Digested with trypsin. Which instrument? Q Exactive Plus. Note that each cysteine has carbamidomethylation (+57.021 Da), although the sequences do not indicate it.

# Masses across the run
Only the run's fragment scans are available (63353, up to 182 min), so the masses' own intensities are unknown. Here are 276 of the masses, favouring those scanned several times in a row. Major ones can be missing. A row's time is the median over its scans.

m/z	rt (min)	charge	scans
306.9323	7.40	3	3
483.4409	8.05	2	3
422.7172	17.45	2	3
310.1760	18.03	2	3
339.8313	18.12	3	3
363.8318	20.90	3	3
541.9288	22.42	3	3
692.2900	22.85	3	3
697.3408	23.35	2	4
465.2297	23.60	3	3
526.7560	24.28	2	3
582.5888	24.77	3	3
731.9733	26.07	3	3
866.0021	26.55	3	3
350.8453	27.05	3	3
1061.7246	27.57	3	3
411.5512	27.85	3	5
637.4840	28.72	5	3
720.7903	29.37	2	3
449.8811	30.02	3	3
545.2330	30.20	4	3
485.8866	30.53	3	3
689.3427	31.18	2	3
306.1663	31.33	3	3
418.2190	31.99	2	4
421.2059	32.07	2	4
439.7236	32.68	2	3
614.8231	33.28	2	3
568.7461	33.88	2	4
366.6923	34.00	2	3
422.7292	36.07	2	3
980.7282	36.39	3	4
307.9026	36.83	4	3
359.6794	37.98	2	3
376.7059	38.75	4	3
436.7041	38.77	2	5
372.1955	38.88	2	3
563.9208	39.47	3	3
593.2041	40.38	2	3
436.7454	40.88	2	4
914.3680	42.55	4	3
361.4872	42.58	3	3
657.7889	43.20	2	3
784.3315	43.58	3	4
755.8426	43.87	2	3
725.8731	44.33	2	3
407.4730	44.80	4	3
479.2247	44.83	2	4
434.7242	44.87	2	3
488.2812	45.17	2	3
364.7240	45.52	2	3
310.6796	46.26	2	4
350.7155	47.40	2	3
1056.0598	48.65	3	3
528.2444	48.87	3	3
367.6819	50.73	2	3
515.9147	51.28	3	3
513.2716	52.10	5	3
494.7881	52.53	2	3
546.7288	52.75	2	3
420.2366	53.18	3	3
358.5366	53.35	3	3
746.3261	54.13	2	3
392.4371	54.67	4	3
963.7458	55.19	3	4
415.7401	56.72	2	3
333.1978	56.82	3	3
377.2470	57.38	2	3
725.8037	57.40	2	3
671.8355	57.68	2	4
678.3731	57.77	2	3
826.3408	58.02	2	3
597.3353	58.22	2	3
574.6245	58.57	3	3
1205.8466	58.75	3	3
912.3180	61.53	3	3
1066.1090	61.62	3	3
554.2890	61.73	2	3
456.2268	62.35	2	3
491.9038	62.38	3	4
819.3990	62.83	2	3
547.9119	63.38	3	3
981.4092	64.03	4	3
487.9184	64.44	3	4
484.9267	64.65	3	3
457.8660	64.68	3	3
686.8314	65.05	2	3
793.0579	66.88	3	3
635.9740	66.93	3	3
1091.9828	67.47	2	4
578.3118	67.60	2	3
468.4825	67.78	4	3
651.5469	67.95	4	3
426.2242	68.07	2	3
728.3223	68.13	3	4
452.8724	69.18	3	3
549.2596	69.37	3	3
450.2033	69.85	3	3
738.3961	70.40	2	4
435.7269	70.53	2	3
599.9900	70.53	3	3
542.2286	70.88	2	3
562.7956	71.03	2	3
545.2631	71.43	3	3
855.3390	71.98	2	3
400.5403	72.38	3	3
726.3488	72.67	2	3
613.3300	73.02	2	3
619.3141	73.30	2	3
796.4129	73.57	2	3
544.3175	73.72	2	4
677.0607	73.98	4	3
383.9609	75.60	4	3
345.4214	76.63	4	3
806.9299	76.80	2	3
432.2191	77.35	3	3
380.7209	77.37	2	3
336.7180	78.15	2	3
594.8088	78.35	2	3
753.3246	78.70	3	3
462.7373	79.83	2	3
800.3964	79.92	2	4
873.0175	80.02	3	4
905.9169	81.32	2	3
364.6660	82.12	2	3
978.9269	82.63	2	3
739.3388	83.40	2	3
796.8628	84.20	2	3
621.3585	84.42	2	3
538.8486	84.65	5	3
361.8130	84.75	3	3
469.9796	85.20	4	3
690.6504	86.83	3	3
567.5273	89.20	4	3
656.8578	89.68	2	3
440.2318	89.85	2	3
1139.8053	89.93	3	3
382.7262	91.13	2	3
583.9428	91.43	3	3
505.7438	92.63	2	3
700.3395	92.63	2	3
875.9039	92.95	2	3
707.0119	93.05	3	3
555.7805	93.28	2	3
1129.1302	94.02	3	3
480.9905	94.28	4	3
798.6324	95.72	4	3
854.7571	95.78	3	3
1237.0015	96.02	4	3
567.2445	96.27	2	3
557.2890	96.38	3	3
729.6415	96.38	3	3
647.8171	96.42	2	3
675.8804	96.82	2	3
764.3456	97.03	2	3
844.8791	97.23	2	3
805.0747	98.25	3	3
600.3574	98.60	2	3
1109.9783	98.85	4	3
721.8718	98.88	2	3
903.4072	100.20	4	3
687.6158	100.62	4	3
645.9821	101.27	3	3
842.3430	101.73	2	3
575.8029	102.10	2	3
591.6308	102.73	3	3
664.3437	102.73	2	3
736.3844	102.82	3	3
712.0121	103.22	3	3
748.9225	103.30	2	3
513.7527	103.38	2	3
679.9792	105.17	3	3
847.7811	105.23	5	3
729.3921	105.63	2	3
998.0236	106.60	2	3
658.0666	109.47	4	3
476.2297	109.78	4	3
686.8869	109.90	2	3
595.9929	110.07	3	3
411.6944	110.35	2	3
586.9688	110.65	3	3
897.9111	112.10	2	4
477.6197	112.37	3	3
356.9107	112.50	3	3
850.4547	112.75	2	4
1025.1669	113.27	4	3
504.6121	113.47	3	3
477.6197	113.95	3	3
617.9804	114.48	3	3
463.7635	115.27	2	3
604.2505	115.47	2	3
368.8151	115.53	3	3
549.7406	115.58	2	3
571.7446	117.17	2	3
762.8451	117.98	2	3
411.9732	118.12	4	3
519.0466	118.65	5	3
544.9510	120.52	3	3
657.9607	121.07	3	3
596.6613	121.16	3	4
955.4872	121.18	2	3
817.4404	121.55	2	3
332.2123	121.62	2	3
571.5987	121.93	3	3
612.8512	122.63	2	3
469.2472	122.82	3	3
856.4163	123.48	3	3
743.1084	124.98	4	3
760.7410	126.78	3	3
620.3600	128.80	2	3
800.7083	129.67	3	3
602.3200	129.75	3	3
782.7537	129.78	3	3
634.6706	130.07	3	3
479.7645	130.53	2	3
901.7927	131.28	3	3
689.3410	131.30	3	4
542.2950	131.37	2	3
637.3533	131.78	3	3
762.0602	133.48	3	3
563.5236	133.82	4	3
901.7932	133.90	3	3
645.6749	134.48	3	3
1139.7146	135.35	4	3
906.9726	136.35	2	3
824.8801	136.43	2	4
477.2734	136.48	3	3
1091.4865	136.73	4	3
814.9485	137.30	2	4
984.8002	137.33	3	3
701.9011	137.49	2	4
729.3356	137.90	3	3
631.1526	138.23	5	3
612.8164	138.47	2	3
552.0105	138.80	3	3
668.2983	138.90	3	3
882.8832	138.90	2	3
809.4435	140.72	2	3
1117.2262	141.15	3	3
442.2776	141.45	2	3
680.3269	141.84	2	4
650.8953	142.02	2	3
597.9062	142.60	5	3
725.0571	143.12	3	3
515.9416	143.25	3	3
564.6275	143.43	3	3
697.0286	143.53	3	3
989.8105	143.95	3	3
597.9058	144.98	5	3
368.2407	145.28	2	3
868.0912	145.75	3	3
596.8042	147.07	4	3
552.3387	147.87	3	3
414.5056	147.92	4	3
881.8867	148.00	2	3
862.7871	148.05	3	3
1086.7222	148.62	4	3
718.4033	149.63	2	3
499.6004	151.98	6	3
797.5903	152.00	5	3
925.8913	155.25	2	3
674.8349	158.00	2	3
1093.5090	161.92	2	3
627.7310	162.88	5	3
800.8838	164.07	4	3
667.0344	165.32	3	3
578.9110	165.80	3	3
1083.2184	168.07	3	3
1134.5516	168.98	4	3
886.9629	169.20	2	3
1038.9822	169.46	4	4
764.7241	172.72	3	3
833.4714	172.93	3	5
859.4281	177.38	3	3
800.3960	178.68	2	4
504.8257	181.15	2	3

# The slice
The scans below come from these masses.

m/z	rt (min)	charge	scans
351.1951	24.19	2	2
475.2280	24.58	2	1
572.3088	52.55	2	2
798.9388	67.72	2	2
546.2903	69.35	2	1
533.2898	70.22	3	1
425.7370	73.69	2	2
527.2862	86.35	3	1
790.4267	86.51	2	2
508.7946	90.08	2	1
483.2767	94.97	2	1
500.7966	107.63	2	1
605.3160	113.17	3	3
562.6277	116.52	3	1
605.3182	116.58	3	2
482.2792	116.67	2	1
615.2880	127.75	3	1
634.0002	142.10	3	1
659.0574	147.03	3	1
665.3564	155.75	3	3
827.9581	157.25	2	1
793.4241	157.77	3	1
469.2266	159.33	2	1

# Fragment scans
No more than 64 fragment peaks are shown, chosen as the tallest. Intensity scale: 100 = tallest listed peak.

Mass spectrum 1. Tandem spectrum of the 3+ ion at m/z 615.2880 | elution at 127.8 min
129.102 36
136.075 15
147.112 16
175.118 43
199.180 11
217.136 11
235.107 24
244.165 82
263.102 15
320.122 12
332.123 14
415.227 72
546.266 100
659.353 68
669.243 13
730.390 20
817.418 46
Identified fragments: 129.102 y1-H2O; 147.112 y1; 235.107 a2; 244.165 y2; 263.102 b2; 320.122 int FGD; 332.123 b3-H2O; 415.227 y4; 546.266 y5; 659.353 y6; 669.243 b6; 730.390 y7; 817.418 y8
Plausible peptides: {"FDSFGDLSSASAIMGNPK": "almost certain"}

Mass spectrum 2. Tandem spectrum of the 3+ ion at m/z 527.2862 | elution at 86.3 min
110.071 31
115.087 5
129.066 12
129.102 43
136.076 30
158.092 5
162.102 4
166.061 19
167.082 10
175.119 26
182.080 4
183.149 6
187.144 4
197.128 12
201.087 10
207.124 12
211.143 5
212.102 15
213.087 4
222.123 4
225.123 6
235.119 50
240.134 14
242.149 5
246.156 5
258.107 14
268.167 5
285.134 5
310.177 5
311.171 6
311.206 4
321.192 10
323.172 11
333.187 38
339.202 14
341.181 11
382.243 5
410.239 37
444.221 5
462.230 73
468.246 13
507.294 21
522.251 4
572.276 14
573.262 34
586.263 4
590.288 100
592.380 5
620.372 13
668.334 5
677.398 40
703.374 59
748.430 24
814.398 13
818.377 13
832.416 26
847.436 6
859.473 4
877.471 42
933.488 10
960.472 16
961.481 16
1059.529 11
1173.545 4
Identified fragments: 129.066 int GA; 158.092 y1-NH3; 175.119 y1; 183.149 int PL-CO; 201.087 int AE; 211.143 int PL; 222.123 b2-H2O; 240.134 b2; 242.149 int LQ; 246.156 y2; 258.107 int QE; 268.167 int VAP; 311.206 a3; 321.192 b3-H2O; 333.187 y3; 339.202 b3; 382.243 a4; 410.239 b4; 444.221 y4-H2O; 462.230 y4; 468.246 int PLGAE; 507.294 b5; 572.276 y5-H2O; 573.262 y5-NH3; 590.288 y5; 592.380 a6; 620.372 b6; 677.398 b7; 703.374 y6; 748.430 b8; 814.398 y7-H2O; 832.416 y7; 859.473 b9-H2O; 877.471 b9; 960.472 y9; 961.481 y9 M+1
Plausible peptides: {"[-17.0265]-QKVAPLGAELQESAR": "almost certain"}

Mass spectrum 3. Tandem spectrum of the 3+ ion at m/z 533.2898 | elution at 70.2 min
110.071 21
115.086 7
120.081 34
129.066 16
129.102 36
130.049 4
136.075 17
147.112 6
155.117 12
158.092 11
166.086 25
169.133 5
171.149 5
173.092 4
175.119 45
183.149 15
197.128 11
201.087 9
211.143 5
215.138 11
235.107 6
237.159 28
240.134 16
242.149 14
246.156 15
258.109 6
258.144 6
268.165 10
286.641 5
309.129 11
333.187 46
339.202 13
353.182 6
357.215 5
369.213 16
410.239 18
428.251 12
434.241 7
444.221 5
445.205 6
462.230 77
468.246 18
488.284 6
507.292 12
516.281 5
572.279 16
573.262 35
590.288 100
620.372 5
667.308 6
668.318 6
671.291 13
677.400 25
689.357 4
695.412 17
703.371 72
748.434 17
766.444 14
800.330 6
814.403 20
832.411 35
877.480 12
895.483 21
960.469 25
Against scan 2, this peptide measures about 18.01 Da heavier. Recurring here: scan 2's y1, y2, y3, y4, y5, y6, y7 and y9. Moved by the same mass: scan 2's b2 to 258.144, b3 to 357.215, b4 to 428.251, b7 to 695.412, b8 to 766.444.
Identified fragments: 129.066 int GA; 158.092 y1-NH3; 173.092 int AE-CO; 175.119 y1; 183.149 int PL-CO; 201.087 int AE; 211.143 int PL; 240.134 b2-H2O; 242.149 int LQ; 246.156 y2; 258.109 int QE; 258.144 b2; 268.165 int VAP; 286.641 y5-H2O^2; 333.187 y3; 339.202 b3-H2O; 357.215 b3; 410.239 b4-H2O; 428.251 b4; 444.221 y4-H2O; 445.205 y4-NH3; 462.230 y4; 468.246 int PLGAE; 507.292 b5-H2O; 572.279 y5-H2O; 573.262 y5-NH3; 590.288 y5; 620.372 b6-H2O; 677.400 b7-H2O; 695.412 b7; 703.371 y6; 748.434 b8-H2O; 766.444 b8; 814.403 y7-H2O; 832.411 y7; 877.480 b9-H2O; 895.483 b9; 960.469 y9
Plausible peptides: {"Q[+0.9840]KVAPLGAELQESAR": "almost certain"}

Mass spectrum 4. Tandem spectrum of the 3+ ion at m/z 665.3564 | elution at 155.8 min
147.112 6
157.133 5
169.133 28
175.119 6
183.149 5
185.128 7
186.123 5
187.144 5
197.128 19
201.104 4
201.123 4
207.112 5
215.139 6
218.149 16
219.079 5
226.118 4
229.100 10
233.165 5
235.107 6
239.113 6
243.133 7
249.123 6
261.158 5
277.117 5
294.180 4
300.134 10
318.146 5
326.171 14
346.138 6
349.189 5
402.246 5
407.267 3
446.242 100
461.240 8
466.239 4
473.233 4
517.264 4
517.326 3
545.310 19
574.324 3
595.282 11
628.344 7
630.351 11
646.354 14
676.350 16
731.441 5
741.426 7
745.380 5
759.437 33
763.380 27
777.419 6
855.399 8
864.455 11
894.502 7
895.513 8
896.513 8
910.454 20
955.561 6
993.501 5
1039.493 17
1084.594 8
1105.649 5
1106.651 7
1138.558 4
Identified fragments: 147.112 y1; 157.133 int AL-CO; 169.133 int PV-CO; 185.128 int AL; 186.123 b2; 197.128 int PV; 201.104 int PM-CO; 201.123 y2-NH3; 207.112 int FS-CO; 215.139 int LE-CO; 218.149 y2; 219.079 int SM; 229.100 int PM; 235.107 int FS; 243.133 int LE; 249.123 int EF-CO; 277.117 int EF; 300.134 int PMA; 318.146 int SMV; 326.171 int PVE; 349.189 y3; 446.242 y4; 461.240 int FALE; 545.310 y5; 628.344 b6-H2O; 646.354 b6; 676.350 y6; 731.441 a7; 741.426 b7-H2O; 759.437 b7; 763.380 y7; 910.454 y8; 955.561 b9; 1039.493 y9; 1084.594 b10; 1138.558 y10
Plausible peptides: {"GKFALEIPVEFSMVPMAK": "almost certain"}

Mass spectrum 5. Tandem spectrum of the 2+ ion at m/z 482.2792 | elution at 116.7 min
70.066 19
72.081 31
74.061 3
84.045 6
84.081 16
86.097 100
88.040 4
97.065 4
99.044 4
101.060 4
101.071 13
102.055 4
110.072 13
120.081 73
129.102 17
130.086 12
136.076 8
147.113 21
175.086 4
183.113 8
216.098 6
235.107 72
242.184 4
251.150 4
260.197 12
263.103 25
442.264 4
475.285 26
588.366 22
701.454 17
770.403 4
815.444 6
Identified fragments: 84.045 imm Q-NH3; 84.081 imm K-NH3; 86.097 imm L/I; 88.040 a1; 101.071 imm Q; 120.081 imm F; 129.102 y1-H2O; 130.086 y1-NH3; 147.113 y1; 216.098 int SQ; 235.107 a2; 242.184 y2-H2O; 260.197 y2; 263.103 b2; 442.264 int LLSQ; 475.285 y4; 588.366 y5; 701.454 y6
Plausible peptides: {"DFLLSQLK": "almost certain"}

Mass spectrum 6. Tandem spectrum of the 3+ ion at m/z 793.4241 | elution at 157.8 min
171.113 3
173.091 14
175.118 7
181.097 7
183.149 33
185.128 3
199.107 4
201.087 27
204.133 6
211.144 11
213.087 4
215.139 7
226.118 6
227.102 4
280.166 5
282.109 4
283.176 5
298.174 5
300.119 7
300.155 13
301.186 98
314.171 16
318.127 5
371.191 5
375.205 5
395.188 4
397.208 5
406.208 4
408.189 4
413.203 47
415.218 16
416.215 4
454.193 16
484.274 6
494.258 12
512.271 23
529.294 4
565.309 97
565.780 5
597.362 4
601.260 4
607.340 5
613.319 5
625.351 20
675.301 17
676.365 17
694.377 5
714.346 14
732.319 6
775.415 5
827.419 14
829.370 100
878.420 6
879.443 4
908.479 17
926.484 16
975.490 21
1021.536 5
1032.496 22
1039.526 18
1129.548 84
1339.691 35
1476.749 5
Identified fragments: 171.113 int TP-CO; 173.091 a2; 181.097 int TP-H2O; 183.149 int IP-CO; 199.107 int TP; 201.087 b2; 204.133 y2; 211.144 int IP; 213.087 int DP; 215.139 int LT; 280.166 int PTV-H2O; 282.109 int PSD-H2O; 283.176 y3-H2O; 298.174 int PTV; 300.119 int PSD; 300.155 int TPT; 301.186 y3; 314.171 b3; 397.208 b4-H2O; 413.203 int PTVD; 415.218 b4; 416.215 y4; 454.193 int PGPSD; 484.274 a5; 494.258 b5-H2O; 512.271 b5; 529.294 y5; 601.260 int PGPSDF; 613.319 b6; 625.351 int PTVDVI; 675.301 int PSDFID; 676.365 y6; 694.377 b7-H2O; 827.419 b8; 878.420 y8; 908.479 b9-H2O; 926.484 b9; 1032.496 y10; 1129.548 y11; 1339.691 y13
Plausible peptides: {"AELTPTVDVIPLPGPSDFIDPGK": "almost certain"}

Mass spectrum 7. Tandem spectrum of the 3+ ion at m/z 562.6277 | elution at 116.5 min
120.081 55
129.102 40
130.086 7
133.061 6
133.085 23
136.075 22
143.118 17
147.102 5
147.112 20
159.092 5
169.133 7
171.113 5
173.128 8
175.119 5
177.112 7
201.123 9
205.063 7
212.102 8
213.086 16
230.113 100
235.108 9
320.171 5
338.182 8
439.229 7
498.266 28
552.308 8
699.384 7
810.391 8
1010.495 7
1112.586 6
Identified fragments: 120.081 imm F; 133.061 y1; 173.128 a2; 201.123 b2; 212.102 y2-H2O; 213.086 y2-NH3; 230.113 y2; 320.171 b3-H2O; 338.182 b3; 439.229 b4; 552.308 b5; 699.384 b6
Plausible peptides: {"SLHTLFGDKLCAIPN": "almost certain"}

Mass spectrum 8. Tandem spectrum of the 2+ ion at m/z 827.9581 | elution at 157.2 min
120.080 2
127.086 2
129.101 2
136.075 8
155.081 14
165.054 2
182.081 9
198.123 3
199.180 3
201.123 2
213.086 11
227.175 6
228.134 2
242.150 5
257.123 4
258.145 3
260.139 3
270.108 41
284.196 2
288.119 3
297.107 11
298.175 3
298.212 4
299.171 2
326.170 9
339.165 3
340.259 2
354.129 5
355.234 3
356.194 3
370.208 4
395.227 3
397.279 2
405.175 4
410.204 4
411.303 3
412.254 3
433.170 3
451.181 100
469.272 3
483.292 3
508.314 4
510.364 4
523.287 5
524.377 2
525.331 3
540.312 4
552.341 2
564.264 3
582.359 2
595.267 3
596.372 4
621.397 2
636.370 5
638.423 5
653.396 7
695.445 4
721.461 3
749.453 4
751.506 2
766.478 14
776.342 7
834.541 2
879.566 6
Identified fragments: 127.086 int PG-CO; 136.075 imm Y; 155.081 int PG; 182.081 y1; 199.180 a2; 213.086 int PD; 227.175 b2; 228.134 int QV; 242.150 int LQ; 257.123 int QQ; 270.108 int PGD; 284.196 int VAL; 297.107 y2; 299.171 int QVA; 326.170 int LPD; 340.259 b3; 354.129 y3; 355.234 int LLQ; 356.194 int QQV; 370.208 int LQQ; 412.254 int QVAL; 433.170 y4-H2O; 451.181 y4; 469.272 int LQQV; 483.292 int LLQQ; 564.264 y5; 595.267 int PDIPGD; 596.372 b5; 695.445 b6; 749.453 b7-NH3; 766.478 b7; 776.342 y7; 879.566 b8
Plausible peptides: {"LLLQQVALPDIPGDY": "almost certain"}

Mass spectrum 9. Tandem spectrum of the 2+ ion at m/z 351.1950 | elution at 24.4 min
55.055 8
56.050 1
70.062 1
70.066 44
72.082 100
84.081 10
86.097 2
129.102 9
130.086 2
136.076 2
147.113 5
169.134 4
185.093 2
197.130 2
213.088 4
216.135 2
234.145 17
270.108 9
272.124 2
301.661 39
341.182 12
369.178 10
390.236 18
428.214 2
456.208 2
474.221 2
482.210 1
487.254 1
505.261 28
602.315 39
Identified fragments: 70.066 imm P; 72.082 imm V; 84.081 imm K-NH3; 129.102 y1-H2O; 130.086 y1-NH3; 147.113 y1; 169.134 a2; 185.093 int PD-CO; 197.130 b2; 213.088 int PD; 216.135 y2-H2O; 234.145 y2; 270.108 int PDG; 272.124 int DGV; 301.661 y6^2; 341.182 a4; 369.178 b4; 390.236 y4; 456.208 int PDGVS; 487.254 y5-H2O; 505.261 y5; 602.315 y6
Plausible peptides: {"VPDGVSK": "almost certain"}

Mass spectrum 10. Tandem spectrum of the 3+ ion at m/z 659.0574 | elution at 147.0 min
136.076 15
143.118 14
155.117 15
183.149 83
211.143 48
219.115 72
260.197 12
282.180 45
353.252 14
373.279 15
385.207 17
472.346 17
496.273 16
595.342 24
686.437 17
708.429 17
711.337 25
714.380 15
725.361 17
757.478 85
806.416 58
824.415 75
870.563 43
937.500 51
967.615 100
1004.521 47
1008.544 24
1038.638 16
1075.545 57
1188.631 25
Identified fragments: 183.149 int PI-CO; 211.143 int PI; 260.197 y2; 282.180 int LAP; 373.279 y3; 385.207 int AVDV; 472.346 y4; 496.273 int PIAVD; 595.342 int PIAVDV; 686.437 y6; 711.337 b7; 757.478 y7; 806.416 b8-H2O; 824.415 b8; 870.563 y8; 937.500 b9; 967.615 y9; 1008.544 b10; 1038.638 y10
Plausible peptides: {"VVSHNSSLLAPIAVDVILK": "almost certain"}

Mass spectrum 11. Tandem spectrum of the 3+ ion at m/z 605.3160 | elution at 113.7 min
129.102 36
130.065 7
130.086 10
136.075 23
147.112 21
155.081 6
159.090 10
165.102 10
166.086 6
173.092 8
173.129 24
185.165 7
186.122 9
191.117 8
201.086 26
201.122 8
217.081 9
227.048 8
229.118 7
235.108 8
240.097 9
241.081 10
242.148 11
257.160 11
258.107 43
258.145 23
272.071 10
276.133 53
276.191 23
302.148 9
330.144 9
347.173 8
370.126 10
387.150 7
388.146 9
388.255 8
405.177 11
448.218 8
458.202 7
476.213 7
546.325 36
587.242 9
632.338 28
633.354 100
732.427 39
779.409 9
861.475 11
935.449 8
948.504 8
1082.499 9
Identified fragments: 129.102 y1-H2O; 130.086 y1-NH3; 147.112 y1; 186.122 b2; 201.122 int DL-CO; 217.081 int SE; 229.118 int DL; 235.108 int FS; 242.148 int LQ; 257.160 y2-H2O; 258.145 y2-NH3; 388.255 y3; 448.218 b4; 546.325 y5; 632.338 b6; 633.354 y6; 732.427 y7; 779.409 b7; 861.475 y8; 935.449 b9-H2O; 948.504 y9; 1082.499 b10
Plausible peptides: {"GKFDLAFSSEVSGTLQK": "almost certain"}

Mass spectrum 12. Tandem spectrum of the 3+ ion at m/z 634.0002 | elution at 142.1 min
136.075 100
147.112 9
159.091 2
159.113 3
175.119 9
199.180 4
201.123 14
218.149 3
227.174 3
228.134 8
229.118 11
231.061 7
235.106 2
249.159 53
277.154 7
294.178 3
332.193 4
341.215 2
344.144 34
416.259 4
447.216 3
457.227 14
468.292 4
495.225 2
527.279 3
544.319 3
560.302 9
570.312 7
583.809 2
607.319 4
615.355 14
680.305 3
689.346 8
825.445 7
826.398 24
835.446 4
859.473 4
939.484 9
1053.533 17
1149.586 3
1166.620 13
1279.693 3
Identified fragments: 136.075 imm Y; 147.112 y1; 199.180 int LL-CO; 201.123 y2-NH3; 218.149 y2; 227.174 int LL; 228.134 int LN; 229.118 int LD; 231.061 int DD; 249.159 a2; 277.154 b2; 332.193 y3; 341.215 int LLN; 344.144 int LDD; 447.216 y4; 457.227 int LDDL; 527.279 y9^2; 560.302 y5; 583.809 y10^2; 689.346 y6; 826.398 y7; 859.473 y15-H2O^2; 939.484 y8; 1053.533 y9; 1149.586 y10-NH3; 1166.620 y10; 1279.693 y11
Plausible peptides: {"YLDDLLLNIHEIDNAK as its M+1 isotope": "almost certain"}

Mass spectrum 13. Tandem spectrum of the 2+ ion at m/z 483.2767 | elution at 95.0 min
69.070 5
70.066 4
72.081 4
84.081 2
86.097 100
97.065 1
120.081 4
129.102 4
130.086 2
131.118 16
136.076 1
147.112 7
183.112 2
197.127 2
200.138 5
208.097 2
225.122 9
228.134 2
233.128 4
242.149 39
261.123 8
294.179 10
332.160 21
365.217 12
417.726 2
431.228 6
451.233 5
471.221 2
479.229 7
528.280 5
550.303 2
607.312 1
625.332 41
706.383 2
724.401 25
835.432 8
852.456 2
Identified fragments: 70.066 imm P; 72.081 imm V; 84.081 imm K-NH3; 86.097 imm L/I; 120.081 imm F; 129.102 y1-H2O; 130.086 y1-NH3; 136.076 imm Y; 147.112 y1; 197.127 int VP; 200.138 int QV-CO; 225.122 b2-NH3; 228.134 int QV; 233.128 int PY-CO; 242.149 b2; 261.123 int PY; 294.179 y2; 332.160 int PYA; 365.217 y3; 431.228 int VPYA; 479.229 int PYAF; 528.280 y4; 625.332 y5; 724.401 y6; 835.432 y7-NH3; 852.456 y7
Plausible peptides: {"IQVPYAFK": "almost certain"}

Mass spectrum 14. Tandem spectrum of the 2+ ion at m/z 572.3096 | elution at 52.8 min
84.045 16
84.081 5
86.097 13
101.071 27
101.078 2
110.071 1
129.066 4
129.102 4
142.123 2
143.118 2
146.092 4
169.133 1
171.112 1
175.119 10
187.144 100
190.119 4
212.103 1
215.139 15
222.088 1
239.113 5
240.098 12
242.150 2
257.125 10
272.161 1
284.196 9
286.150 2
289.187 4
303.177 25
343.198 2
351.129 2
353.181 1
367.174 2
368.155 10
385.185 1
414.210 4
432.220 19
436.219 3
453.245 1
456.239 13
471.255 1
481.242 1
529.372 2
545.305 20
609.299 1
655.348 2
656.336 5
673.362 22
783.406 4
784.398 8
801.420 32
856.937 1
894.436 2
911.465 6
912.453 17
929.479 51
Identified fragments: 84.045 imm E-H2O; 86.097 imm L/I; 101.071 imm Q; 175.119 y1; 187.144 a2; 215.139 b2; 242.150 int IQ; 257.125 int QQ; 286.150 y2-NH3; 303.177 y2; 343.198 b3; 385.185 int QQQ; 414.210 y3-H2O; 432.220 y3; 453.245 b4-H2O; 456.239 y7-H2O^2; 471.255 b4; 545.305 y4; 655.348 y5-H2O; 656.336 y5-NH3; 673.362 y5; 783.406 y6-H2O; 784.398 y6-NH3; 801.420 y6; 911.465 y7-H2O; 912.453 y7-NH3; 929.479 y7
Plausible peptides: {"TIQQQLEQR": "almost certain"}

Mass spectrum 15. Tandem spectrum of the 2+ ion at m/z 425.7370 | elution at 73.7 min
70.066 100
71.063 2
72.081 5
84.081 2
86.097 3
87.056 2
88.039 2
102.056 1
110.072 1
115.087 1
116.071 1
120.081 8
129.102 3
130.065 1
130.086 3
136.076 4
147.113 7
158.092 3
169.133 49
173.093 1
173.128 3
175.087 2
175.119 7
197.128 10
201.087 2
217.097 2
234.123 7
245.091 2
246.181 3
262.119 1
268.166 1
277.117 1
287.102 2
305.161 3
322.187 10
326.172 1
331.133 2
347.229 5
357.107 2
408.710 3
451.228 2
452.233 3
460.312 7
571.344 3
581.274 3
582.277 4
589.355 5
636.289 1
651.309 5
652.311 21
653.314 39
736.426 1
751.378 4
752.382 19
Identified fragments: 72.081 imm V; 84.081 imm K-NH3; 86.097 imm L/I; 87.056 a1; 102.056 imm E; 120.081 imm F; 129.102 y1-H2O; 130.086 y1-NH3; 147.113 y1; 234.123 a2; 245.091 b2-NH3; 246.181 y2; 262.119 b2; 347.229 y3; 460.312 y4; 571.344 y5-H2O; 589.355 y5; 736.426 y6
Plausible peptides: {"NFEITVK": "highly likely"}

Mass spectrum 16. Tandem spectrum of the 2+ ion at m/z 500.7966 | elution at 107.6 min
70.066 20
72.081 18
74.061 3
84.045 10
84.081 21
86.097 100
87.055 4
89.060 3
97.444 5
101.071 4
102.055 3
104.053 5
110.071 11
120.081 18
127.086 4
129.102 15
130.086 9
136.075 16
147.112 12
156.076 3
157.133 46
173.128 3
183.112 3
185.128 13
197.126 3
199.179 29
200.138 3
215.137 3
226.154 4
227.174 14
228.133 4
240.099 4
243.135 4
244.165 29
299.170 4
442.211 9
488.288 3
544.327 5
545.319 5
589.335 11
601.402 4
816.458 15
Identified fragments: 70.066 imm P; 74.061 imm T; 84.081 imm K-NH3; 86.097 imm L/I; 87.055 imm N; 104.053 imm M; 129.102 y1-H2O; 130.086 y1-NH3; 147.112 y1; 157.133 a2; 185.128 b2; 197.126 int LT-H2O; 200.138 int LN-CO; 215.137 int LT; 226.154 y2-H2O; 228.133 int LN; 244.165 y2; 299.170 b3; 488.288 y4; 589.335 y5; 816.458 y7
Plausible peptides: {"ALNLTMLPK": "almost certain"}

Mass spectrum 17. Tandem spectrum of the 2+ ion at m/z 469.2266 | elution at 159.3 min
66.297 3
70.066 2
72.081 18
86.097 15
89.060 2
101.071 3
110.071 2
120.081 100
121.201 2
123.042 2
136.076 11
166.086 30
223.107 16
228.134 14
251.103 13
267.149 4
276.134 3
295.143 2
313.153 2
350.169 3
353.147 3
Identified fragments: 72.081 imm V; 101.071 imm Q; 120.081 imm F; 136.076 imm Y; 166.086 y1; 223.107 a2; 228.134 int VQ; 251.103 b2; 276.134 int QF; 295.143 y2-H2O; 313.153 y2; 350.169 b3
Plausible peptides: {"SYVQFFF": "highly likely"}

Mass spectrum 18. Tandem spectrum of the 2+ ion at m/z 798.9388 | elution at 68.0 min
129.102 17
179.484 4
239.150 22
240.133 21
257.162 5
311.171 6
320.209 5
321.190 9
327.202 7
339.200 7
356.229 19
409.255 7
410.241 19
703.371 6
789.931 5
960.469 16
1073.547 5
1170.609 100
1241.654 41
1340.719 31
Compared with scan 3, this peptide measures about 0.98 Da lighter. Shared peaks include that scan's y6 and y9. Moved by the same mass: scan 3's b2 to 257.162, b3 to 356.229.
Identified fragments: 239.150 b2-H2O; 240.133 b2-NH3; 257.162 b2; 339.200 b3-NH3; 356.229 b3; 409.255 b4-H2O; 410.241 b4-NH3; 703.371 y6; 789.931 p-H2O^2; 960.469 y9; 1073.547 y10; 1170.609 y11; 1241.654 y12; 1340.719 y13
Plausible peptides: {"QKVAPLGAELQESAR": "highly likely"}

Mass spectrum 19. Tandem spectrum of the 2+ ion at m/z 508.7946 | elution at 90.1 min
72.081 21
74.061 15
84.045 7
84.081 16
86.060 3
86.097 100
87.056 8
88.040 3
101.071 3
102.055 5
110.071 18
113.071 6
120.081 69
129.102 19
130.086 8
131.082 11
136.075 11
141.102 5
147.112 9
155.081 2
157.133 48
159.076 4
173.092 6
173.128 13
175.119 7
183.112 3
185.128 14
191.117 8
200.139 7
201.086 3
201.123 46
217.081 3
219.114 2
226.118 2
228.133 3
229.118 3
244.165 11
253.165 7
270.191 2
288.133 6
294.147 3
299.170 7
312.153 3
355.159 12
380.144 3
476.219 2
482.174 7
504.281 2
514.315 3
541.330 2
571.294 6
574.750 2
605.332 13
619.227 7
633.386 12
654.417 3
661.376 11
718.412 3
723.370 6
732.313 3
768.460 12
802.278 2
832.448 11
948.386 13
Against scan 16, the neutral mass is about 16.00 Da heavier. The peaks in common include that scan's b2, b3, y1 and y2. Moved by the same mass: that scan's y4 to 504.281, y5 to 605.332, y7 to 832.448.
Identified fragments: 74.061 imm T; 84.081 imm K-NH3; 86.097 imm L/I; 87.056 imm N; 129.102 y1-H2O; 130.086 y1-NH3; 147.112 y1; 157.133 a2; 185.128 b2; 244.165 y2; 299.170 b3; 504.281 y4; 541.330 y5-CH4SO; 605.332 y5; 654.417 y6-CH4SO; 718.412 y6; 768.460 y7-CH4SO; 832.448 y7
Plausible peptides: {"ALNLTM[+15.9949]LPK": "highly likely"}

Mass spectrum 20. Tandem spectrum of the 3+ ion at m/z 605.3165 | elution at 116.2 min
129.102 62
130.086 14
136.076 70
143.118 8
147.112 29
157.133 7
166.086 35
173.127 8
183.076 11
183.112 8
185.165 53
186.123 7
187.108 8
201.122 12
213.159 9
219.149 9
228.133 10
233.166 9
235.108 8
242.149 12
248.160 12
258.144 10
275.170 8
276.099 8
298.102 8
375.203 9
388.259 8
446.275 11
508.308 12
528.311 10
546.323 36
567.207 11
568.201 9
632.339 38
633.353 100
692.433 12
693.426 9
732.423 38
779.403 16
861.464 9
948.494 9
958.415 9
Same precursor as scan 11, but 3 min later. Recurring here: that scan's b7, y1, y3, y5, y6, y7, y8 and y9.
Identified fragments: 129.102 y1-H2O; 130.086 y1-NH3; 147.112 y1; 186.123 b2; 187.108 int VS; 235.108 int FS; 242.149 int LQ; 258.144 y2-NH3; 275.170 y2; 388.259 y3; 528.311 y5-H2O; 546.323 y5; 632.339 b6; 633.353 y6; 732.423 y7; 779.403 b7; 861.464 y8; 948.494 y9
Plausible peptides: {"GKFDLAFSSEVSGTLQK": "almost certain"}

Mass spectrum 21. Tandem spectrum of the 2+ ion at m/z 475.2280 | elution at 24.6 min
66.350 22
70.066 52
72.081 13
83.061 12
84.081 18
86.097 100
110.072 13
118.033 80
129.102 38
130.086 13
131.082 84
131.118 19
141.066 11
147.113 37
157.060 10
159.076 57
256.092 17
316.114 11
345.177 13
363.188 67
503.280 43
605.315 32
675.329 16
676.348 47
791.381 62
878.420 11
Identified fragments: 84.081 imm K-NH3; 86.097 imm L/I; 129.102 y1-H2O; 130.086 y1-NH3; 131.082 a2; 141.066 b2-H2O; 147.113 y1; 159.076 b2; 256.092 b3-H2O; 316.114 int DAE; 345.177 y3-H2O; 363.188 y3; 605.315 y5; 676.348 y6; 791.381 y7; 878.420 y8
Plausible peptides: {"ASDAEISEK": "almost certain"}

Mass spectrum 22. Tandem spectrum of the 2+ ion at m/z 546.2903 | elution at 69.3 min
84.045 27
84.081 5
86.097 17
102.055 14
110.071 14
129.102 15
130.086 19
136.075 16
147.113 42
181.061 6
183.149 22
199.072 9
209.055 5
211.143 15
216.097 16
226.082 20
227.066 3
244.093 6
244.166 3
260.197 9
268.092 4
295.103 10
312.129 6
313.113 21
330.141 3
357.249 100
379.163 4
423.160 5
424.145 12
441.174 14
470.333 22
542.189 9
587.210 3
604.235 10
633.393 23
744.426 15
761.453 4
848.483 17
Identified fragments: 84.045 imm E-H2O; 84.081 imm K-NH3; 86.097 imm L/I; 102.055 a1; 129.102 y1-H2O; 130.086 y1-NH3; 136.075 imm Y; 147.113 y1; 183.149 int LP-CO; 211.143 int LP; 216.097 a2; 226.082 b2-H2O; 227.066 b2-NH3; 244.093 b2; 260.197 y2; 312.129 int NSQ-H2O; 313.113 b3-H2O; 330.141 int NSQ; 357.249 y3; 379.163 int SQY; 441.174 b4-H2O; 470.333 y4; 604.235 b5-H2O; 633.393 y5; 744.426 y6-NH3; 761.453 y6; 848.483 y7
Plausible peptides: {"ENSQYLPIK": "almost certain"}

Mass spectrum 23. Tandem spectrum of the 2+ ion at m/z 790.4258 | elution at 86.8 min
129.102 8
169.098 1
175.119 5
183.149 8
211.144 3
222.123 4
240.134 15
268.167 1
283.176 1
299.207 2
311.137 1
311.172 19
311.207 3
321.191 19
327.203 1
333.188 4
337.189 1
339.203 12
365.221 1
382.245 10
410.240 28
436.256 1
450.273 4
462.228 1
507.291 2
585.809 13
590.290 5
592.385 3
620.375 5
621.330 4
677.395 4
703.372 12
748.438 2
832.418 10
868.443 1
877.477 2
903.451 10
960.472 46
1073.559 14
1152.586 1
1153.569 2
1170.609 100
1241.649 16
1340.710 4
The same neutral mass as scan 2, at another charge and at about the same time. Recurring here: scan 2's b9, y1, y3, y4, y5, y6, y7 and y9.
Identified fragments: 169.098 int AP; 175.119 y1; 183.149 int PL-CO; 211.144 int PL; 222.123 b2-H2O; 240.134 b2; 268.167 int VAP; 299.207 int KVA; 311.207 a3; 321.191 b3-H2O; 333.188 y3; 339.203 b3; 382.245 a4; 410.240 b4; 462.228 y4; 507.291 b5; 585.809 y11^2; 590.290 y5; 592.385 a6; 620.375 b6; 621.330 y12^2; 677.395 b7; 703.372 y6; 748.438 b8; 832.418 y7; 877.477 b9; 903.451 y8; 960.472 y9; 1073.559 y10; 1170.609 y11; 1241.649 y12; 1340.710 y13
Plausible peptides: {"[-17.0265]-QKVAPLGAELQESAR": "almost certain"}

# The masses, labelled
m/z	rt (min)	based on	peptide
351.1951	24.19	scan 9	VPDGVSK
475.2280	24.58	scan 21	ASDAEISEK
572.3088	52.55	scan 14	TIQQQLEQR
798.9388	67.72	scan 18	QKVAPLGAELQESAR
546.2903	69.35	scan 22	ENSQYLPIK
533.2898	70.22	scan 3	Q[+0.9840]KVAPLGAELQESAR
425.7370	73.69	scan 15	NFEITVK
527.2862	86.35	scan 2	[-17.0265]-QKVAPLGAELQESAR
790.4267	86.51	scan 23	[-17.0265]-QKVAPLGAELQESAR
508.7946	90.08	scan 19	ALNLTM[+15.9949]LPK
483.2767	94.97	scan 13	IQVPYAFK
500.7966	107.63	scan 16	ALNLTMLPK
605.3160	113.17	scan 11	GKFDLAFSSEVSGTLQK
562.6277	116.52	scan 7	SLHTLFGDKLCAIPN
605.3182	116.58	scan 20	GKFDLAFSSEVSGTLQK
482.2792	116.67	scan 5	DFLLSQLK
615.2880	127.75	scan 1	FDSFGDLSSASAIMGNPK
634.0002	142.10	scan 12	YLDDLLLNIHEIDNAK as its M+1 isotope
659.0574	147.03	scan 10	VVSHNSSLLAPIAVDVILK
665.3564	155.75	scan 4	GKFALEIPVEFSMVPMAK
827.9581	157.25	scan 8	LLLQQVALPDIPGDY
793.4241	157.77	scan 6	AELTPTVDVIPLPGPSDFIDPGK
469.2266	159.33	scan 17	SYVQFFF